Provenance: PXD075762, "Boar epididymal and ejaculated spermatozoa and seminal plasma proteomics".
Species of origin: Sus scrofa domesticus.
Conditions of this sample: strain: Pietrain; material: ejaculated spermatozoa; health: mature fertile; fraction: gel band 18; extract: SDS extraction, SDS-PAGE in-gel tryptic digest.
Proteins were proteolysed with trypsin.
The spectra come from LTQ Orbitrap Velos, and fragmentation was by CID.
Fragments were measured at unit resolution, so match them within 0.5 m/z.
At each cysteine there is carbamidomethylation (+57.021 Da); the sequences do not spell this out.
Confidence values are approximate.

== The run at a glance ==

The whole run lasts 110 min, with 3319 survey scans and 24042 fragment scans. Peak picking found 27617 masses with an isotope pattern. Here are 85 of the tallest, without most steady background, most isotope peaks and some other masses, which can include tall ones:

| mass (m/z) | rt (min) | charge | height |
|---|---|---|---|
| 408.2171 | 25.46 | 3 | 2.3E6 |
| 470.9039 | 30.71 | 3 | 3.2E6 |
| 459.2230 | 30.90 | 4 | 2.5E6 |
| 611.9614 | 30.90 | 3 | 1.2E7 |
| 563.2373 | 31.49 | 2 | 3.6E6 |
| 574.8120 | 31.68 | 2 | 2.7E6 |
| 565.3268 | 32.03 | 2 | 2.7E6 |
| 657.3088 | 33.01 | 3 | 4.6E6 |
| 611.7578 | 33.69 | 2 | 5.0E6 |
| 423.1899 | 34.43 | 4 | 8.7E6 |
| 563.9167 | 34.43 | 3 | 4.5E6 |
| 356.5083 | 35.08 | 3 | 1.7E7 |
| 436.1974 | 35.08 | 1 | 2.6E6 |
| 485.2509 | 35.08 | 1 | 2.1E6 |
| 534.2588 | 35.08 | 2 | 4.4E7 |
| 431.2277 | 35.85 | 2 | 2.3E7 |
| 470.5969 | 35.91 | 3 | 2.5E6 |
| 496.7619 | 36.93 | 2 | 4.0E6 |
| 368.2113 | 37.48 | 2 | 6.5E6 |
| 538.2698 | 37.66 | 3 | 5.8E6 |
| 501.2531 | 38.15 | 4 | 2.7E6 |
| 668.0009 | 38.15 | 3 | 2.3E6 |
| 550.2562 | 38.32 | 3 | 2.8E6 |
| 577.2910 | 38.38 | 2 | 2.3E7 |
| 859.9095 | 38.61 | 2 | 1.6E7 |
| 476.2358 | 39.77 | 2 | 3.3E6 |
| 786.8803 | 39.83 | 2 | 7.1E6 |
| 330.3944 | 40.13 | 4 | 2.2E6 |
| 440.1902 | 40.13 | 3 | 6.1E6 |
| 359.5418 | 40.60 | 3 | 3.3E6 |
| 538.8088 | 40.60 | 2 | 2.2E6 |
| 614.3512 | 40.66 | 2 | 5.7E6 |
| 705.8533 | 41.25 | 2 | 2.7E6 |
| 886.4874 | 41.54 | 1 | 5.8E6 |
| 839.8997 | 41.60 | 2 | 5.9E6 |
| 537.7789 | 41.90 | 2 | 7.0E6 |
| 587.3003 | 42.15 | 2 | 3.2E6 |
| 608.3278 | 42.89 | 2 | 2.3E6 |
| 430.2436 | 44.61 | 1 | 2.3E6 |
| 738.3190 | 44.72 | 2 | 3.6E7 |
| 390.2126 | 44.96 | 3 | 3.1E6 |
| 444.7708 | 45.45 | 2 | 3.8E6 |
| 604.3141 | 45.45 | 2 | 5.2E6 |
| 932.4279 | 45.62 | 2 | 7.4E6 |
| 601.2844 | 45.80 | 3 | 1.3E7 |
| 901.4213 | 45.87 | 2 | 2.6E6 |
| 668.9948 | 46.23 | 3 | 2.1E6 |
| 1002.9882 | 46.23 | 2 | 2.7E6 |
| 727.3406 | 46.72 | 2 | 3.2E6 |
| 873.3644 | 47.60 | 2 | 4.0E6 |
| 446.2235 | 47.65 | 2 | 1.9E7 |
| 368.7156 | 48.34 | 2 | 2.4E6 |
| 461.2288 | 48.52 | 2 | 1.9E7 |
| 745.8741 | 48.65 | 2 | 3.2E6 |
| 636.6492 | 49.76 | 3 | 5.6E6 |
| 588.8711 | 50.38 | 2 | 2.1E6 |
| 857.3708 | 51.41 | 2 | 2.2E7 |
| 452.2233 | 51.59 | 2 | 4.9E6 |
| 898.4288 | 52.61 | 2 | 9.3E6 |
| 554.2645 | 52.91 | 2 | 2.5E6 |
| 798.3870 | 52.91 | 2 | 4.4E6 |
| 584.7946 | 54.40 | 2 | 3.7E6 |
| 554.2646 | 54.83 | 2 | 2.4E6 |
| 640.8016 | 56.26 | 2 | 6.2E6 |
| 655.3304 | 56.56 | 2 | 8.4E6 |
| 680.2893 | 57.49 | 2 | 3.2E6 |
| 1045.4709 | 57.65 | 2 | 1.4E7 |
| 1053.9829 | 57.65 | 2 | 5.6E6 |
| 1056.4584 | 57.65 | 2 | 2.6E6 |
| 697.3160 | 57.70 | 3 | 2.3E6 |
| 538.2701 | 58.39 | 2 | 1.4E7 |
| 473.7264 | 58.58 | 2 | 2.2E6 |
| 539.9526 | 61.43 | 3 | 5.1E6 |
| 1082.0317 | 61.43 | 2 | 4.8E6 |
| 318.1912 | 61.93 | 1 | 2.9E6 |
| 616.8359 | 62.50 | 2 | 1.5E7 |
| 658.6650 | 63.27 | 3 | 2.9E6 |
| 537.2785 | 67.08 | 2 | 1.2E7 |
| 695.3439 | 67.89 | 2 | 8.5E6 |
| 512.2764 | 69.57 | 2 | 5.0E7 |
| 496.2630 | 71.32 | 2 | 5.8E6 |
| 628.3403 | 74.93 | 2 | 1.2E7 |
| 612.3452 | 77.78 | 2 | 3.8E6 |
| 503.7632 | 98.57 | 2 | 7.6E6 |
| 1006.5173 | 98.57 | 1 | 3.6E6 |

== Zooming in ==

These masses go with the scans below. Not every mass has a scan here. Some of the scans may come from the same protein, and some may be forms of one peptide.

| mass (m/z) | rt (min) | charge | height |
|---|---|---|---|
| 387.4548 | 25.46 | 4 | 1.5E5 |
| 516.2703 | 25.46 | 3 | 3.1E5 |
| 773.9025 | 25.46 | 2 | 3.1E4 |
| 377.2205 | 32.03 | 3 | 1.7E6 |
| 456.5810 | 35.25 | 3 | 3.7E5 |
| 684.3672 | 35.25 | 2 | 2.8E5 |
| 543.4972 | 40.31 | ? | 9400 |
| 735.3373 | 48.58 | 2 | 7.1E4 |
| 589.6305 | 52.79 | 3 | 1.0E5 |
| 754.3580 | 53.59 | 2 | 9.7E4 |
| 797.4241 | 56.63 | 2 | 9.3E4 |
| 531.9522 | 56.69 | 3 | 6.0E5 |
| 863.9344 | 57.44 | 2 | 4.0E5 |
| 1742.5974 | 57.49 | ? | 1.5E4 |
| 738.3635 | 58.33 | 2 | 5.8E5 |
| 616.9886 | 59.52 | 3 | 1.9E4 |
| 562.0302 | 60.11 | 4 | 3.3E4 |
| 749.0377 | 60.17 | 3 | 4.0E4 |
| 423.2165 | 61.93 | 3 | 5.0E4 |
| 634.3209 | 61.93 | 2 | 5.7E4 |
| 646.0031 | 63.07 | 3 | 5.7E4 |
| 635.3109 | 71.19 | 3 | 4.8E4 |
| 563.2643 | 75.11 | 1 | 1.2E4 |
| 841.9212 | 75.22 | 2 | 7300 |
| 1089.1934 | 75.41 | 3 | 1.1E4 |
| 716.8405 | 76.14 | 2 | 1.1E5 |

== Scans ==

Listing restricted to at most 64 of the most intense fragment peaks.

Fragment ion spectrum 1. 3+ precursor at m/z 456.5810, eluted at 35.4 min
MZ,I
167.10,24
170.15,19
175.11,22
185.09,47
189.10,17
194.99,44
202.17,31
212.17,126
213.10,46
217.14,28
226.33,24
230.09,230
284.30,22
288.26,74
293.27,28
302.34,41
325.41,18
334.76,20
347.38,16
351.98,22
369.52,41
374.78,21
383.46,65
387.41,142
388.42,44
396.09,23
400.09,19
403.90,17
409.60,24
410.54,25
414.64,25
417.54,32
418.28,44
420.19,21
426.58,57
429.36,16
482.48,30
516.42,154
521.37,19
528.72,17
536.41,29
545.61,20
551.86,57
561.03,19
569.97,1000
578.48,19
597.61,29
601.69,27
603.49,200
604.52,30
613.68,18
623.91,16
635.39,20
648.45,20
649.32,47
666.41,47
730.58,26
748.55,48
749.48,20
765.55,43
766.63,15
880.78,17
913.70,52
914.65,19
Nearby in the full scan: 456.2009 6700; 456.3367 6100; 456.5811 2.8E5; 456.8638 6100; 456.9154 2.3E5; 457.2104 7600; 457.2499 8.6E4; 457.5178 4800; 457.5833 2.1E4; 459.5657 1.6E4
Leading candidate: DNPKPNVSEVLR
Estimated confidence: 99%
What each peak is: {"y1": 175.11, "a2": 202.17, "b2-H2O": 212.17, "b2": 230.09, "y2": 288.26, "y6++": 351.98, "b7++": 383.46, "y3": 387.41, "y3 isotope": 388.42, "y4": 516.42, "y10++": 569.97, "b11++": 597.61, "y5": 603.49, "y5 isotope": 604.52, "b6": 666.41, "b7": 765.55, "b7 isotope": 766.63, "y8": 913.70, "y8 isotope": 914.65}

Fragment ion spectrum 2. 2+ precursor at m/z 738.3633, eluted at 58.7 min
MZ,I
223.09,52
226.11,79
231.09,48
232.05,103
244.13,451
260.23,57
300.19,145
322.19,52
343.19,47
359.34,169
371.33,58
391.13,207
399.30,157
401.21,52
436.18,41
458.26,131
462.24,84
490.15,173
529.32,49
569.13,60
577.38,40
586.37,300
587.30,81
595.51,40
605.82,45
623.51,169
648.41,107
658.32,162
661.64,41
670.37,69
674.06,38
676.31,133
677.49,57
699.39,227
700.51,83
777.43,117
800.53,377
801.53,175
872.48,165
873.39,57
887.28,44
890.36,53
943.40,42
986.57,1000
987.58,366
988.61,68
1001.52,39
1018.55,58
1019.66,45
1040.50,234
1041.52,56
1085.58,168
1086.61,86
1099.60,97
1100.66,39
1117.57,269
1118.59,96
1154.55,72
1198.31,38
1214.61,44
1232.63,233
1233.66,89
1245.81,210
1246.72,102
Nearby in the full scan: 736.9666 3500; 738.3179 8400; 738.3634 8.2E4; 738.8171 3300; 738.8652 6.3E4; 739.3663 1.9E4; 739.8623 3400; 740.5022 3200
Leading candidate: TECVWTLQVDPK
Estimated confidence: 99%
What each peak is: {"y2-H2O": 226.11, "b2": 231.09, "y2": 244.13, "y3": 359.34, "b3": 391.13, "y4": 458.26, "a4": 462.24, "b4": 490.15, "y5": 586.37, "y5 isotope": 587.30, "y10++": 623.51, "a5": 648.41, "b5-H2O": 658.32, "b5": 676.31, "b5 isotope": 677.49, "y6": 699.39, "y6 isotope": 700.51, "b6": 777.43, "y7": 800.53, "y7 isotope": 801.53, "b7-H2O": 872.48, "b7-H2O isotope": 873.39, "b7": 890.36, "y8": 986.57, "y8 isotope": 987.58, "b8-NH3": 1001.52, "b8": 1018.55, "b8 isotope": 1019.66, "y9": 1085.58, "y9 isotope": 1086.61, "b9-H2O": 1099.60, "b9": 1117.57, "b9 isotope": 1118.59, "b10-H2O": 1214.61, "b10": 1232.63, "b10 isotope": 1233.66, "y10": 1245.81, "y10 isotope": 1246.72}

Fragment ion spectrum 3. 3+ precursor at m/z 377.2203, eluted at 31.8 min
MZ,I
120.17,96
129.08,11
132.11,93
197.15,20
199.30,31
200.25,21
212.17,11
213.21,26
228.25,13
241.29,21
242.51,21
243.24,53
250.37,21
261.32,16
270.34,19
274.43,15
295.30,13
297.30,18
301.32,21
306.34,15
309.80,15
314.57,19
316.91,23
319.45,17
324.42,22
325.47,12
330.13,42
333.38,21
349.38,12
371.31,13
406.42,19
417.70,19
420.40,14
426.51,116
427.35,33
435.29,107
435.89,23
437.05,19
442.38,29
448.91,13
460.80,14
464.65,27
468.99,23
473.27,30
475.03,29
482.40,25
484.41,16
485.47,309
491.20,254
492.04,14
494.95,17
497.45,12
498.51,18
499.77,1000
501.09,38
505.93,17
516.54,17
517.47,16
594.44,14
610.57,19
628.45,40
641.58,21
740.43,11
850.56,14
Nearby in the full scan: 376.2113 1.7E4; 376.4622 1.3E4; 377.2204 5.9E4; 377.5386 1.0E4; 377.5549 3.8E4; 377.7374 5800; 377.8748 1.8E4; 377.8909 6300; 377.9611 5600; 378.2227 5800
Leading candidate: KQ[+0.9840]QLEIELK
Estimated confidence: 70%
Other contenders: KQQ[+0.9840]LEIELK (20%)
The peaks do not settle the modification site.
What each peak is for the first candidate: {"b4++": 250.37, "b7++": 435.89, "b5": 628.45}

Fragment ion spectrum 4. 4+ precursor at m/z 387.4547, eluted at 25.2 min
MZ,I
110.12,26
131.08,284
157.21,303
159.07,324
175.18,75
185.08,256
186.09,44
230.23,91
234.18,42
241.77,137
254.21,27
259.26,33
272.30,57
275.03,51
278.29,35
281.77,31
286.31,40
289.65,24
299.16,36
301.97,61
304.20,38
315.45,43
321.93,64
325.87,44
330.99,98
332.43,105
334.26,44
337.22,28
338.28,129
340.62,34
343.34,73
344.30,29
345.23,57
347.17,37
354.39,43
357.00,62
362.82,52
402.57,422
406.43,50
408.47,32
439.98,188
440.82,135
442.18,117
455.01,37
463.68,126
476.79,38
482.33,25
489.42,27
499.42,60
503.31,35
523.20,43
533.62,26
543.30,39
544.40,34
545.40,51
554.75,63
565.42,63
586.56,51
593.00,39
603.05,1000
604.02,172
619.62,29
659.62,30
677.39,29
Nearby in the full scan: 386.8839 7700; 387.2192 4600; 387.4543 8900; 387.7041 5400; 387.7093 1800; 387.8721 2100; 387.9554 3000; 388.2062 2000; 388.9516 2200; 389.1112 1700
Leading candidate: SAALPSHPSISQHSK
Estimated confidence: 99%
What each peak is: {"immonium H": 110.12, "a2": 131.08, "b2": 159.07, "b3": 230.23, "y2": 234.18, "b4": 343.34, "y11+++": 402.57, "y8++": 442.18, "y13+++": 463.68, "y11++": 603.05}

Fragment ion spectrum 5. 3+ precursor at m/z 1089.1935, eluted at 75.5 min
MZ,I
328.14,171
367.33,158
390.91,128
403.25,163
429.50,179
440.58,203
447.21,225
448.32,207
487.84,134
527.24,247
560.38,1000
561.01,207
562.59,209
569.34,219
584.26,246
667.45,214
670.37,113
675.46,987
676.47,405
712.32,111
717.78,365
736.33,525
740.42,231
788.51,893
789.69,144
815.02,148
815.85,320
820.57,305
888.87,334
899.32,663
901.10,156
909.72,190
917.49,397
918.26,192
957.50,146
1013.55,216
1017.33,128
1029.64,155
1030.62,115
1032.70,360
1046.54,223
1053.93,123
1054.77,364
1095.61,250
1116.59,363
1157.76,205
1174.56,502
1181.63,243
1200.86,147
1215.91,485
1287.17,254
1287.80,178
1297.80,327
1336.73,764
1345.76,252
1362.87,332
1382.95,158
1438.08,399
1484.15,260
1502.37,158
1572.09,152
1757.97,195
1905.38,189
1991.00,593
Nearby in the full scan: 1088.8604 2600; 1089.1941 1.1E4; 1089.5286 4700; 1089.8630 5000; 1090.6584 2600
Leading candidate: LDNQGKFNAWTAQSNSASEWLQIDLGSQR with an M+1 precursor
Estimated confidence: 70%
Other contenders: LDNQGKFNAWTAQSNSASEWLQ[+0.9840]IDLGSQR (15%)
What each peak is for the first candidate: {"y4": 447.21, "y5": 560.38, "y6": 675.46, "y6 isotope": 676.47, "y7": 788.51, "y7 isotope": 789.69, "b8 or b17++": 917.49, "y9": 1029.64, "y9 isotope": 1030.62, "b10 or y21++": 1174.56, "b26++": 1438.08}

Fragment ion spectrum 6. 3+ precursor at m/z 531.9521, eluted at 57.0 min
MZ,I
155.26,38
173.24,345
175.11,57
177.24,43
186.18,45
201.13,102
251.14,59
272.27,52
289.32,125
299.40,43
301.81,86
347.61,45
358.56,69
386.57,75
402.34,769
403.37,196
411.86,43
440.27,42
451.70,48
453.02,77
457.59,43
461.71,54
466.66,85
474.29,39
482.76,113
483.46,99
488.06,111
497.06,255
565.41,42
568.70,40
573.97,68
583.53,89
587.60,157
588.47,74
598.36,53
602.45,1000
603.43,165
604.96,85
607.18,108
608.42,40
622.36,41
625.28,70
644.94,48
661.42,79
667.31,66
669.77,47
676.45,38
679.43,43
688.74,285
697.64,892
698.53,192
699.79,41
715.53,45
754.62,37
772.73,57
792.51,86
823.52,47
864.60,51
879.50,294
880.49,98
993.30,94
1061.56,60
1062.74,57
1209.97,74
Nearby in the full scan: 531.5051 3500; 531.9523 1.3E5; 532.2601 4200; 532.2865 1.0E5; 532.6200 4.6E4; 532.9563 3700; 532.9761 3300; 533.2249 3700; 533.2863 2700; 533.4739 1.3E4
Leading candidate: SLGKFCEGLSILNR
Estimated confidence: 99%
What each peak is: {"a2": 173.24, "y1": 175.11, "b2": 201.13, "y2-NH3": 272.27, "y2": 289.32, "y5++": 301.81, "y3": 402.34, "y3 isotope": 403.37, "b7++": 411.86, "b8++": 440.27, "b9-H2O++": 488.06, "b9++": 497.06, "y5": 602.45, "y5 isotope": 603.43, "y10++": 604.96, "b6-NH3": 676.45, "y12++": 697.64, "y6": 715.53, "b8": 879.50, "b8 isotope": 880.49}

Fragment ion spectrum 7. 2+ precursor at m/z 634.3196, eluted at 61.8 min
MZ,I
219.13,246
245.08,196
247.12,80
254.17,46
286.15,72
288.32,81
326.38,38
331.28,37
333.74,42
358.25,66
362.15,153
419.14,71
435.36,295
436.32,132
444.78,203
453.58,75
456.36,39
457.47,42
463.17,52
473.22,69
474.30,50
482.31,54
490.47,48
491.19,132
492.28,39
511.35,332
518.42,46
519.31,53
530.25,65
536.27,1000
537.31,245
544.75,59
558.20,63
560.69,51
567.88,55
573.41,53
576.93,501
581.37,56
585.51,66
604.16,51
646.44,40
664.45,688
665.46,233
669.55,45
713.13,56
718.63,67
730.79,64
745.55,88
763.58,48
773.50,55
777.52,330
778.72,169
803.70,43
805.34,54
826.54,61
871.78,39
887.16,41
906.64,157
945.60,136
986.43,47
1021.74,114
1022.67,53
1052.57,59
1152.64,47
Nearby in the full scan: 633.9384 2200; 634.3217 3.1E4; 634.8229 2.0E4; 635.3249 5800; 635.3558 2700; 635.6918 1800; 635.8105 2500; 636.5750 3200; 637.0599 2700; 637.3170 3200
Leading candidate: DMDELKTFLR
Estimated confidence: 99%
What each peak is: {"a2": 219.13, "b2": 247.12, "y2": 288.32, "b3": 362.15, "y3": 435.36, "y7-H2O++": 444.78, "a4": 463.17, "b4-H2O": 473.22, "b4": 491.19, "b4 isotope": 492.28, "y8++": 511.35, "y4-H2O": 518.42, "y4-NH3": 519.31, "y4": 536.27, "y4 isotope": 537.31, "y9++": 576.93, "b5": 604.16, "y5-H2O": 646.44, "y5": 664.45, "y5 isotope": 665.46, "y6": 777.52, "y6 isotope": 778.72, "y7": 906.64, "y8": 1021.74, "y8 isotope": 1022.67, "y9": 1152.64}

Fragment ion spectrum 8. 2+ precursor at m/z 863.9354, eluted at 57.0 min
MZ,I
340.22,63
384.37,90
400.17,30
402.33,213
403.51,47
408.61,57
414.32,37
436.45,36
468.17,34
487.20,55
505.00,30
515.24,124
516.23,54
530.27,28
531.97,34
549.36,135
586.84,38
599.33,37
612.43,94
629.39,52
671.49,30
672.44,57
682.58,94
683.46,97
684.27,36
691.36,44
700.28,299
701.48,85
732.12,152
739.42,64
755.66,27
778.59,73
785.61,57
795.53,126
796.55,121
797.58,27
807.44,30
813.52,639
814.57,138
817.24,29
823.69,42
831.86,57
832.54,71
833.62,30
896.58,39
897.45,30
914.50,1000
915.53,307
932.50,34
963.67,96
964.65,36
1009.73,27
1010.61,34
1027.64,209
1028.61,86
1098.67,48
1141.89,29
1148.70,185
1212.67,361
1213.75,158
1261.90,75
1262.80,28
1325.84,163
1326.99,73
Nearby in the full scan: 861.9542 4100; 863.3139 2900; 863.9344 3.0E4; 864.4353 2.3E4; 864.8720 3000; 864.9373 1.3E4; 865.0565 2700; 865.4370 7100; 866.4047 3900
Leading candidate: TYHINAIPTFQM[+15.9949]FK
Estimated confidence: 75%
What each peak is: {"b3-H2O": 384.37, "b3": 402.33, "b3 isotope": 403.51, "a4": 487.20, "b4": 515.24, "b4 isotope": 516.23, "b5-NH3": 612.43, "b5": 629.39, "a6": 672.44, "b6-H2O": 682.58, "b6-NH3": 683.46, "b6-NH3 isotope": 684.27, "b6": 700.28, "b6 isotope": 701.48, "y12++": 732.12, "b7-H2O": 795.53, "b7": 813.52, "b7 isotope": 814.57, "y7-H2O": 896.58, "y7": 914.50, "y7 isotope": 915.53, "y8-H2O": 1009.73, "y8-NH3": 1010.61, "y8": 1027.64, "y8 isotope": 1028.61, "y9": 1098.67, "y10": 1212.67, "y10 isotope": 1213.75, "y11": 1325.84, "y11 isotope": 1326.99}

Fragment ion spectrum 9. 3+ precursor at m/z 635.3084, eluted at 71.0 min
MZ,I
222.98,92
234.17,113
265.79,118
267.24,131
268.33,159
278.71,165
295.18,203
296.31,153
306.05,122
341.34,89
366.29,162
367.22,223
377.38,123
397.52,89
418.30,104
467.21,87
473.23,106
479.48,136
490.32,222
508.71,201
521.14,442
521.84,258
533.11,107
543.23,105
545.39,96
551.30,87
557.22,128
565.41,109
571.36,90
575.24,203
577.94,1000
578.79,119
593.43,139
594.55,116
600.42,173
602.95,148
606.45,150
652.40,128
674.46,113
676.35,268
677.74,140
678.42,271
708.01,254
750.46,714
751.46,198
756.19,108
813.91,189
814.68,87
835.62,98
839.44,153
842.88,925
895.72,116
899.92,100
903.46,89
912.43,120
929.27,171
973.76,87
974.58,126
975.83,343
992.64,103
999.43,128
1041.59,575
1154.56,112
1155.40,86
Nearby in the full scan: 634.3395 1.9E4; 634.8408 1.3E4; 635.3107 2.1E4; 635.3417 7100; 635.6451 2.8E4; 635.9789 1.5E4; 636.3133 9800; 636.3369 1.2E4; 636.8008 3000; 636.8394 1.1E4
Leading candidate: DSGHPASPYEIIFLRDS
Estimated confidence: 99%
What each peak is: {"y3": 377.38, "y4-NH3": 473.23, "y4": 490.32, "b10++": 521.14, "b6": 565.41, "b11++": 577.94, "b7": 652.40, "b13++": 708.01, "y6": 750.46, "y6 isotope": 751.46, "b15++": 842.88, "b16++": 899.92, "b9": 912.43, "y8": 992.64, "b10": 1041.59, "b11": 1154.56, "b11 isotope": 1155.40}

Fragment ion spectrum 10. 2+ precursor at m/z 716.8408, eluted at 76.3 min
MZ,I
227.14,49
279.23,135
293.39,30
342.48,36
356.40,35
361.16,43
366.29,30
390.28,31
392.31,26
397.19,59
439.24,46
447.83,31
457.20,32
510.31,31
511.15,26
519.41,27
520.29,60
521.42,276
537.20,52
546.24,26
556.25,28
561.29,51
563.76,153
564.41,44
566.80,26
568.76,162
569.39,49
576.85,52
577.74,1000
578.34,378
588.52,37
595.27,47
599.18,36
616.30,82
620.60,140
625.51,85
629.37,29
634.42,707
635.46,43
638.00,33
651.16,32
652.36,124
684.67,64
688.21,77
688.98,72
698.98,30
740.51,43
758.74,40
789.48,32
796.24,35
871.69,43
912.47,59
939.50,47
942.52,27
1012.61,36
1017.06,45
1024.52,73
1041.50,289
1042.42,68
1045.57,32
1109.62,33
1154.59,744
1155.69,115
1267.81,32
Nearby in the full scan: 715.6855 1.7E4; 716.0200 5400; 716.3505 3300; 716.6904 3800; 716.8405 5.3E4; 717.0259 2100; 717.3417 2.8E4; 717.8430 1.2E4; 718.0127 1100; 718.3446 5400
Compared with scan 9, this peptide measures about 471.24 Da lighter. Recurring here: scan 9's b7, b9, b10, b11 and b11++. Moved by the same mass: scan 9's y6 to 279.23 (y2 here), y8 to 521.42 (y4 here).
Leading candidate: DSGHPASPYEIIF
Estimated confidence: 99%
What each peak is: {"y2": 279.23, "y3": 392.31, "b4": 397.19, "y4": 521.42, "b11++": 577.74, "y11++": 616.30, "b12-H2O++": 625.51, "b12++ or b7-H2O": 634.42, "b7": 652.36, "b9": 912.47, "y8": 939.50, "b10": 1041.50, "b10 isotope": 1042.42, "b11": 1154.59, "b12": 1267.81}

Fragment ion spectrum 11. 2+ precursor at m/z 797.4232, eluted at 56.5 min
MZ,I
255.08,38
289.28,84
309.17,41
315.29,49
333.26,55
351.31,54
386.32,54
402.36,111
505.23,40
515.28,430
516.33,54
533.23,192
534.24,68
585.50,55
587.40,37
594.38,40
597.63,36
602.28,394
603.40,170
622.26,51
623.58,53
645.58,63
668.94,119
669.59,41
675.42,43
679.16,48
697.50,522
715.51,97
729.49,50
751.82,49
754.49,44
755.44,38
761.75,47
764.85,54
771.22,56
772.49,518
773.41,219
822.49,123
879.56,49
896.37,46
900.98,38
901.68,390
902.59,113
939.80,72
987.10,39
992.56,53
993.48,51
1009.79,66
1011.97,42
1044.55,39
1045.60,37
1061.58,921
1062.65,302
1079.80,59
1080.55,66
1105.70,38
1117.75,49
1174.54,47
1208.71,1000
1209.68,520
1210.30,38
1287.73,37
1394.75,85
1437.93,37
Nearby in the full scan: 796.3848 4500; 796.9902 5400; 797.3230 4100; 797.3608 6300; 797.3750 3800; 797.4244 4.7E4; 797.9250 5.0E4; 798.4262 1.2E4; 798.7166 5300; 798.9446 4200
Same neutral mass as scan 6, in a different charge state and at about the same time. The peaks in common include scan 6's b8, y2, y3, y5 and y6.
Leading candidate: SLGKFCEGLSILNR
Estimated confidence: 99%
What each peak is: {"y2": 289.28, "b4": 386.32, "y3": 402.36, "y4 or b5-H2O": 515.28, "b5": 533.23, "b5 isotope": 534.24, "y5-NH3": 585.50, "y5": 602.28, "y5 isotope": 603.40, "y11++": 668.94, "b6-H2O": 675.42, "y12++ or y6-H2O": 697.50, "y6": 715.51, "y7-H2O": 754.49, "y7": 772.49, "y7 isotope": 773.41, "b7": 822.49, "b8": 879.56, "y8": 901.68, "y8 isotope": 902.59, "b9": 992.56, "y9-NH3": 1044.55, "y9": 1061.58, "y9 isotope": 1062.65, "y10": 1208.71, "y10 isotope": 1209.68, "b12-H2O": 1287.73}

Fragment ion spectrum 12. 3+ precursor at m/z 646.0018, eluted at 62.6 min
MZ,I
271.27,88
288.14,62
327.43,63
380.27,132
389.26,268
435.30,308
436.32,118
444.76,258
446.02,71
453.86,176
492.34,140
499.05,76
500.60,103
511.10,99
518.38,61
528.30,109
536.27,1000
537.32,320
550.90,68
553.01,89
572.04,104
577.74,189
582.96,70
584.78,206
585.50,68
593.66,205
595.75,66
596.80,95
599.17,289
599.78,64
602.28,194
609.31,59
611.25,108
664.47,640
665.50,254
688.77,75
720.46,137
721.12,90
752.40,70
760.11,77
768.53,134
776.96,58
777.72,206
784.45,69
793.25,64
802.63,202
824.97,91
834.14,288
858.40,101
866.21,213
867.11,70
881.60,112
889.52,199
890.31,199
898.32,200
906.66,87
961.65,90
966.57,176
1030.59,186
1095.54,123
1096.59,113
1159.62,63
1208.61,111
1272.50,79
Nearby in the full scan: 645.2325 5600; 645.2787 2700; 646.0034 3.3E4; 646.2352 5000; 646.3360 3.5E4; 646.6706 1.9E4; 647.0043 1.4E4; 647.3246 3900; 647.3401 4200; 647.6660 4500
Compared with scan 7, this peptide measures about 668.36 Da heavier. The peaks in common include that scan's y2, y3, y4, y5, y6 and y7. Shifted by that mass: scan 7's b3 to 1030.59 (b8 here), b4 to 1159.62 (b9 here), b5 to 1272.50 (b10 here).
Leading candidate: [+42.0106]-VQNIRDM[+15.9949]DELKTFLR
Estimated confidence: 99%
What each peak is: {"y2-NH3": 271.27, "y2": 288.14, "b5++": 327.43, "y3": 435.30, "y3 isotope": 436.32, "y7++": 453.86, "y4": 536.27, "y4 isotope": 537.32, "y9++": 584.78, "y14+++": 599.17, "y5": 664.47, "y5 isotope": 665.50, "y11++": 720.46, "b6": 768.53, "y12++": 776.96, "y6": 777.72, "b13++ or y13-H2O++": 824.97, "y13++": 834.14, "b14++": 881.60, "y14++": 898.32, "y7": 906.66, "b8": 1030.59, "b9": 1159.62, "b10": 1272.50}

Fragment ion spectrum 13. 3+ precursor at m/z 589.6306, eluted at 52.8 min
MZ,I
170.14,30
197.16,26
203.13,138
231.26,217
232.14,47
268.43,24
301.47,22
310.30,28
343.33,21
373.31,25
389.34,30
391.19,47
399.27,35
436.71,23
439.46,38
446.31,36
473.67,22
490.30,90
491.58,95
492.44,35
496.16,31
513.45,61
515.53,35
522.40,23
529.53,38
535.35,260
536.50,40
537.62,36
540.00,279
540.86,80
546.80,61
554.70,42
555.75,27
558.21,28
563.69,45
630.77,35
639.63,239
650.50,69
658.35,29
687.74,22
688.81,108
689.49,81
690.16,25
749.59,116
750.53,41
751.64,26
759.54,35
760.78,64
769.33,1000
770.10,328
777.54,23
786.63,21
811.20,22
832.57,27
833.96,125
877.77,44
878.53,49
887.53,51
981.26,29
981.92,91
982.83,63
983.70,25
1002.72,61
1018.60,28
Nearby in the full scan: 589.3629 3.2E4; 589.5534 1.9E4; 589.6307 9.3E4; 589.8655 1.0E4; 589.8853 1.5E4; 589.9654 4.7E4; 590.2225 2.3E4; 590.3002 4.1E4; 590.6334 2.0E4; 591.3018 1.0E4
Compared with scan 2, the neutral mass is about 291.16 Da heavier. Recurring here: that scan's b2, b3, b4, b6 and b8. Shifted by that mass, divided by the ion's charge: scan 2's y2 to 535.35 (y4 here), y3 to 650.50 (y5 here), y4 to 749.59 (y6 here), y10++ to 769.33 (y12++ here).
Leading candidate: TECVWTLQVDPKYK
Estimated confidence: 99%
What each peak is: {"a2": 203.13, "b2": 231.26, "y2": 310.30, "b3": 391.19, "y7++": 439.46, "b4": 490.30, "y4": 535.35, "y4 isotope": 536.50, "y10++": 639.63, "y5": 650.50, "b5-H2O": 658.35, "y11++": 688.81, "y6": 749.59, "y6 isotope": 750.53, "y12++": 769.33, "b6": 777.54, "b13++": 811.20, "b8": 1018.60}

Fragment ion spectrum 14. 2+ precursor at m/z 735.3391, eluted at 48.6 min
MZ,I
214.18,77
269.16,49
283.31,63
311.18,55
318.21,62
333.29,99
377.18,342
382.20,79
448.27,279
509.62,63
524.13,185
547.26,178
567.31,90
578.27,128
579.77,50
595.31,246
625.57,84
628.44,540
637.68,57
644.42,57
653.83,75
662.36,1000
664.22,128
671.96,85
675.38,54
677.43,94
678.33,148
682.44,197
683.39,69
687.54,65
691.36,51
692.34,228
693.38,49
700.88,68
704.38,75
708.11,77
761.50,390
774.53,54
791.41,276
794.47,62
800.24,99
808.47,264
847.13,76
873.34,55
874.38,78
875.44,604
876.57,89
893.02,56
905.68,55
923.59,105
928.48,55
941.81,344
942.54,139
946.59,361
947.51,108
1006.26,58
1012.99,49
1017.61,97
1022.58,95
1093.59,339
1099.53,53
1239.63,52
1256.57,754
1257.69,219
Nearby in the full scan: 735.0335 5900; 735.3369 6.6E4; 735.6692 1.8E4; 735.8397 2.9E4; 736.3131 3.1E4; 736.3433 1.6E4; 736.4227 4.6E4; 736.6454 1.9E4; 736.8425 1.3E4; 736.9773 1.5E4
Leading candidate: NVM[+31.9898]FANVDVDSAR
Estimated confidence: 90%
What each peak is: {"b2": 214.18, "y3": 333.29, "b3": 377.18, "y4": 448.27, "b4": 524.13, "y5": 547.26, "a5": 567.31, "b5-NH3": 578.27, "b5": 595.31, "y6-H2O": 644.42, "y6": 662.36, "y12++": 678.33, "b6-H2O": 691.36, "b6-NH3": 692.34, "b6-NH3 isotope": 693.38, "y7": 761.50, "b7-NH3": 791.41, "b7": 808.47, "y8": 875.44, "y8 isotope": 876.57, "b8": 923.59, "y9-H2O": 928.48, "y9": 946.59, "y9 isotope": 947.51, "b9": 1022.58, "y10": 1093.59, "y11-NH3": 1239.63, "y11": 1256.57, "y11 isotope": 1257.69}

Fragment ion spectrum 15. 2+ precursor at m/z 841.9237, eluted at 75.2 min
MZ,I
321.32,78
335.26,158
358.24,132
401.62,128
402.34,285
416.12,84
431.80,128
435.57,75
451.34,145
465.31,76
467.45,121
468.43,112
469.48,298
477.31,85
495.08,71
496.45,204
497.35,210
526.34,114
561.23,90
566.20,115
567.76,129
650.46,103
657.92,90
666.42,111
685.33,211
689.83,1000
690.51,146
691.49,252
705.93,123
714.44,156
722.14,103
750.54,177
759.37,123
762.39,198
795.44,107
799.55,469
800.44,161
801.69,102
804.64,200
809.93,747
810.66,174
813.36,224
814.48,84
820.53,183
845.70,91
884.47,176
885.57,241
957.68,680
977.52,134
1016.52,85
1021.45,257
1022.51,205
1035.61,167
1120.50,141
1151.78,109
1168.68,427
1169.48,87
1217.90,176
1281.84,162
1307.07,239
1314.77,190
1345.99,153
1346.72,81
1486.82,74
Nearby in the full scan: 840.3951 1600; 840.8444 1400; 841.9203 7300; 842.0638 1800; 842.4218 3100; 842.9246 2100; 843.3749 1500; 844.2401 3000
Leading candidate: [+27.9949]-IYPLFHAM[+15.9949]SLQYR
Estimated confidence: 90%
What each peak is: {"y2-NH3": 321.32, "b3": 402.34, "b4-H2O": 497.35, "y5": 666.42, "y11++": 689.83, "y6-H2O": 795.44, "b6": 799.55, "b6 isotope": 800.44, "y6": 813.36, "y6 isotope": 814.48, "y7": 884.47, "y8": 1021.45, "y8 isotope": 1022.51, "y9": 1168.68, "b10": 1217.90, "y10": 1281.84}

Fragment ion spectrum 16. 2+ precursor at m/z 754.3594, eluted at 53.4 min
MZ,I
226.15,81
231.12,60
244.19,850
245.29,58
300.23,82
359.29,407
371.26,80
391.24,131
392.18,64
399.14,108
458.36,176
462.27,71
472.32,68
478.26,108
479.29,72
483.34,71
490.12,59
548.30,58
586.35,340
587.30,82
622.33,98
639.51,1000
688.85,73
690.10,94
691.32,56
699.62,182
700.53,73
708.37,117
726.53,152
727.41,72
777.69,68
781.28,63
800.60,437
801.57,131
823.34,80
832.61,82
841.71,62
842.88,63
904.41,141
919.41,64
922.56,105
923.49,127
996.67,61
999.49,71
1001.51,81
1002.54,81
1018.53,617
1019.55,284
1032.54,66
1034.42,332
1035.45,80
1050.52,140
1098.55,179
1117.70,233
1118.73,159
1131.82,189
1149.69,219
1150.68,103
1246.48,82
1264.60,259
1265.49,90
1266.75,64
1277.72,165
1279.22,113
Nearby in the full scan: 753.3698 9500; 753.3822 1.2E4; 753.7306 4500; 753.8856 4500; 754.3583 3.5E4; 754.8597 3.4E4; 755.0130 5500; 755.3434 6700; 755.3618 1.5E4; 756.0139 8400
Against scan 2, this peptide measures about 31.99 Da heavier. The peaks in common include that scan's b2, b3, y2, y3, y4, y5, y6 and y7. Shifted by that mass: scan 2's b5 to 708.37, b7 to 922.56, b8 to 1050.52, b9 to 1149.69, b10 to 1264.60.
Leading candidate: TECVW[+31.9898]TLQVDPK
Estimated confidence: 90%
What each peak is: {"y2-H2O": 226.15, "b2": 231.12, "y2": 244.19, "y3": 359.29, "b3": 391.24, "y4": 458.36, "a4": 462.27, "b4-H2O": 472.32, "y5": 586.35, "y5 isotope": 587.30, "y10++": 639.51, "y6": 699.62, "y6 isotope": 700.53, "b5": 708.37, "y7": 800.60, "y7 isotope": 801.57, "b7-H2O": 904.41, "b7": 922.56, "y8-NH3": 1001.51, "y8": 1018.53, "y8 isotope": 1019.55, "b8-H2O": 1032.54, "b8": 1050.52, "y9": 1117.70, "y9 isotope": 1118.73, "b9": 1149.69, "b9 isotope": 1150.68, "b10": 1264.60, "b10 isotope": 1265.49, "y10": 1277.72}

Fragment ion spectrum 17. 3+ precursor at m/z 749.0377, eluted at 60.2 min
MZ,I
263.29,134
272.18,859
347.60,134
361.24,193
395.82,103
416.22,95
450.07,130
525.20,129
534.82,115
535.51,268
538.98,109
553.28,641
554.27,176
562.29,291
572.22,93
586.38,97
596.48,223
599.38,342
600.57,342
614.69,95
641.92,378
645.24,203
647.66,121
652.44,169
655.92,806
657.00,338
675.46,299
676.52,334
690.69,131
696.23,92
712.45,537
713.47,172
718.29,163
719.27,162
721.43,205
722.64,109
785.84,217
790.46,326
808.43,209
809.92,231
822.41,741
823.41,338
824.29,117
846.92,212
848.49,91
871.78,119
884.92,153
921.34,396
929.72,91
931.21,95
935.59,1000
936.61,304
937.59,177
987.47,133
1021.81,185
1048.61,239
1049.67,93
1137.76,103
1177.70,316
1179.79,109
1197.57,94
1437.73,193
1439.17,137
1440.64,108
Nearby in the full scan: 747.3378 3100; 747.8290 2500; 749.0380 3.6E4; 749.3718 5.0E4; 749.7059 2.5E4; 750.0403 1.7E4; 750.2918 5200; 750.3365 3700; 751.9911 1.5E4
Leading candidate: RDSGHPASPYEIIFLRDSQG
Estimated confidence: 99%
What each peak is: {"b2": 272.18, "b7++": 361.24, "b4": 416.22, "b10++": 534.82, "b5": 553.28, "b5 isotope": 554.27, "y5": 562.29, "b11++": 599.38, "b12++": 655.92, "y6": 675.46, "b13++": 712.45, "b7": 721.43, "b14++": 785.84, "b8": 808.43, "y7": 822.41, "y7 isotope": 823.41, "y15++": 846.92, "y8": 935.59, "y8 isotope": 936.61, "y18++": 987.47, "b18++": 1021.81, "y9": 1048.61, "y9 isotope": 1049.67, "y10": 1177.70, "b11": 1197.57, "y12": 1437.73}

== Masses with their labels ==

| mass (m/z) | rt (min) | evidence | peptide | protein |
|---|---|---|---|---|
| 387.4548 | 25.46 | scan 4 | SAALPSHPSISQHSK | Alpha-ketoglutarate dehydrogenase subunit 4 (A0A8D0NVV3) |
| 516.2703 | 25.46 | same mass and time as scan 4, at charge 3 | SAALPSHPSISQHSK | Alpha-ketoglutarate dehydrogenase subunit 4 (A0A8D0NVV3) |
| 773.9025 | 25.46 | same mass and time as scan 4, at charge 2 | SAALPSHPSISQHSK | Alpha-ketoglutarate dehydrogenase subunit 4 (A0A8D0NVV3) |
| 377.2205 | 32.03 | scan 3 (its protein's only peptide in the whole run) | KQ[+0.9840]QLEIELK (site uncertain) | Desmoplakin (A0A480EUM4) (rests on one peptide) |
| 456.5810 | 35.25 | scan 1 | DNPKPNVSEVLR | Alpha-ketoglutarate dehydrogenase subunit 4 (A0A8D0NVV3) |
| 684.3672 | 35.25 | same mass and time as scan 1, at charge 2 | DNPKPNVSEVLR | Alpha-ketoglutarate dehydrogenase subunit 4 (A0A8D0NVV3) |
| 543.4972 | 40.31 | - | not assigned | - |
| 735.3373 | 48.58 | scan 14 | NVM[+31.9898]FANVDVDSAR | TXNDC8 |
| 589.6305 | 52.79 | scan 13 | TECVWTLQVDPKYK | Major seminal plasma glycoprotein PSP-I (P35495) |
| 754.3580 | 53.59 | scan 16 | TECVW[+31.9898]TLQVDPK | Major seminal plasma glycoprotein PSP-I (P35495) |
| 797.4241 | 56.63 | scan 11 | SLGKFCEGLSILNR | Major seminal plasma glycoprotein PSP-I (P35495) |
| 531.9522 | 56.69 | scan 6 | SLGKFCEGLSILNR | Major seminal plasma glycoprotein PSP-I (P35495) |
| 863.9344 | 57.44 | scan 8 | TYHINAIPTFQM[+15.9949]FK (uncertain) | TXNDC8, if the peptide is right |
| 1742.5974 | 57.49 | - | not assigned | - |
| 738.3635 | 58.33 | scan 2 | TECVWTLQVDPK | Major seminal plasma glycoprotein PSP-I (P35495) |
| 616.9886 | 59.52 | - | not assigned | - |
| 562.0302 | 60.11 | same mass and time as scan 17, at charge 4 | RDSGHPASPYEIIFLRDSQG | Major seminal plasma glycoprotein PSP-I (P35495) |
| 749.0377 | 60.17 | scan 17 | RDSGHPASPYEIIFLRDSQG | Major seminal plasma glycoprotein PSP-I (P35495) |
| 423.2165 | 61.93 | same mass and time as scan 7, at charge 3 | DMDELKTFLR | TXNDC8 |
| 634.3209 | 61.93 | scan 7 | DMDELKTFLR | TXNDC8 |
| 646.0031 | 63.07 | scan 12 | [+42.0106]-VQNIRDM[+15.9949]DELKTFLR | TXNDC8 |
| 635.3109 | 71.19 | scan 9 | DSGHPASPYEIIFLRDS | Major seminal plasma glycoprotein PSP-I (P35495) |
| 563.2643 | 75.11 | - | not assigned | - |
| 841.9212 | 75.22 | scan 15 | [+27.9949]-IYPLFHAM[+15.9949]SLQYR | TXNDC8 |
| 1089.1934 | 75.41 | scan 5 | LDNQGKFNAWTAQSNSASEWLQIDLGSQR with an M+1 precursor (modification uncertain) | MFGE8 |
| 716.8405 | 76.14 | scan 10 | DSGHPASPYEIIF | Major seminal plasma glycoprotein PSP-I (P35495) |

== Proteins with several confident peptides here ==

- Scans 1 and 4: 2 peptides of Alpha-ketoglutarate dehydrogenase subunit 4 (A0A8D0NVV3). These scans cover residues 30-56 of its 102 residues.
- Scans 2, 6, 9, 10, 11, 13, 16 and 17: 6 peptides of Major seminal plasma glycoprotein PSP-I (P35495). These scans cover residues 49-62, 90-103 and 114-133 of its 133 residues.
- Scans 7, 12, 14 and 15: 4 peptides of Thioredoxin domain-containing protein 8 (TXNDC8, A0A8D0J108). These scans cover residues 2-16 and 38-63 of its 127 residues. Scan 8 may belong here too.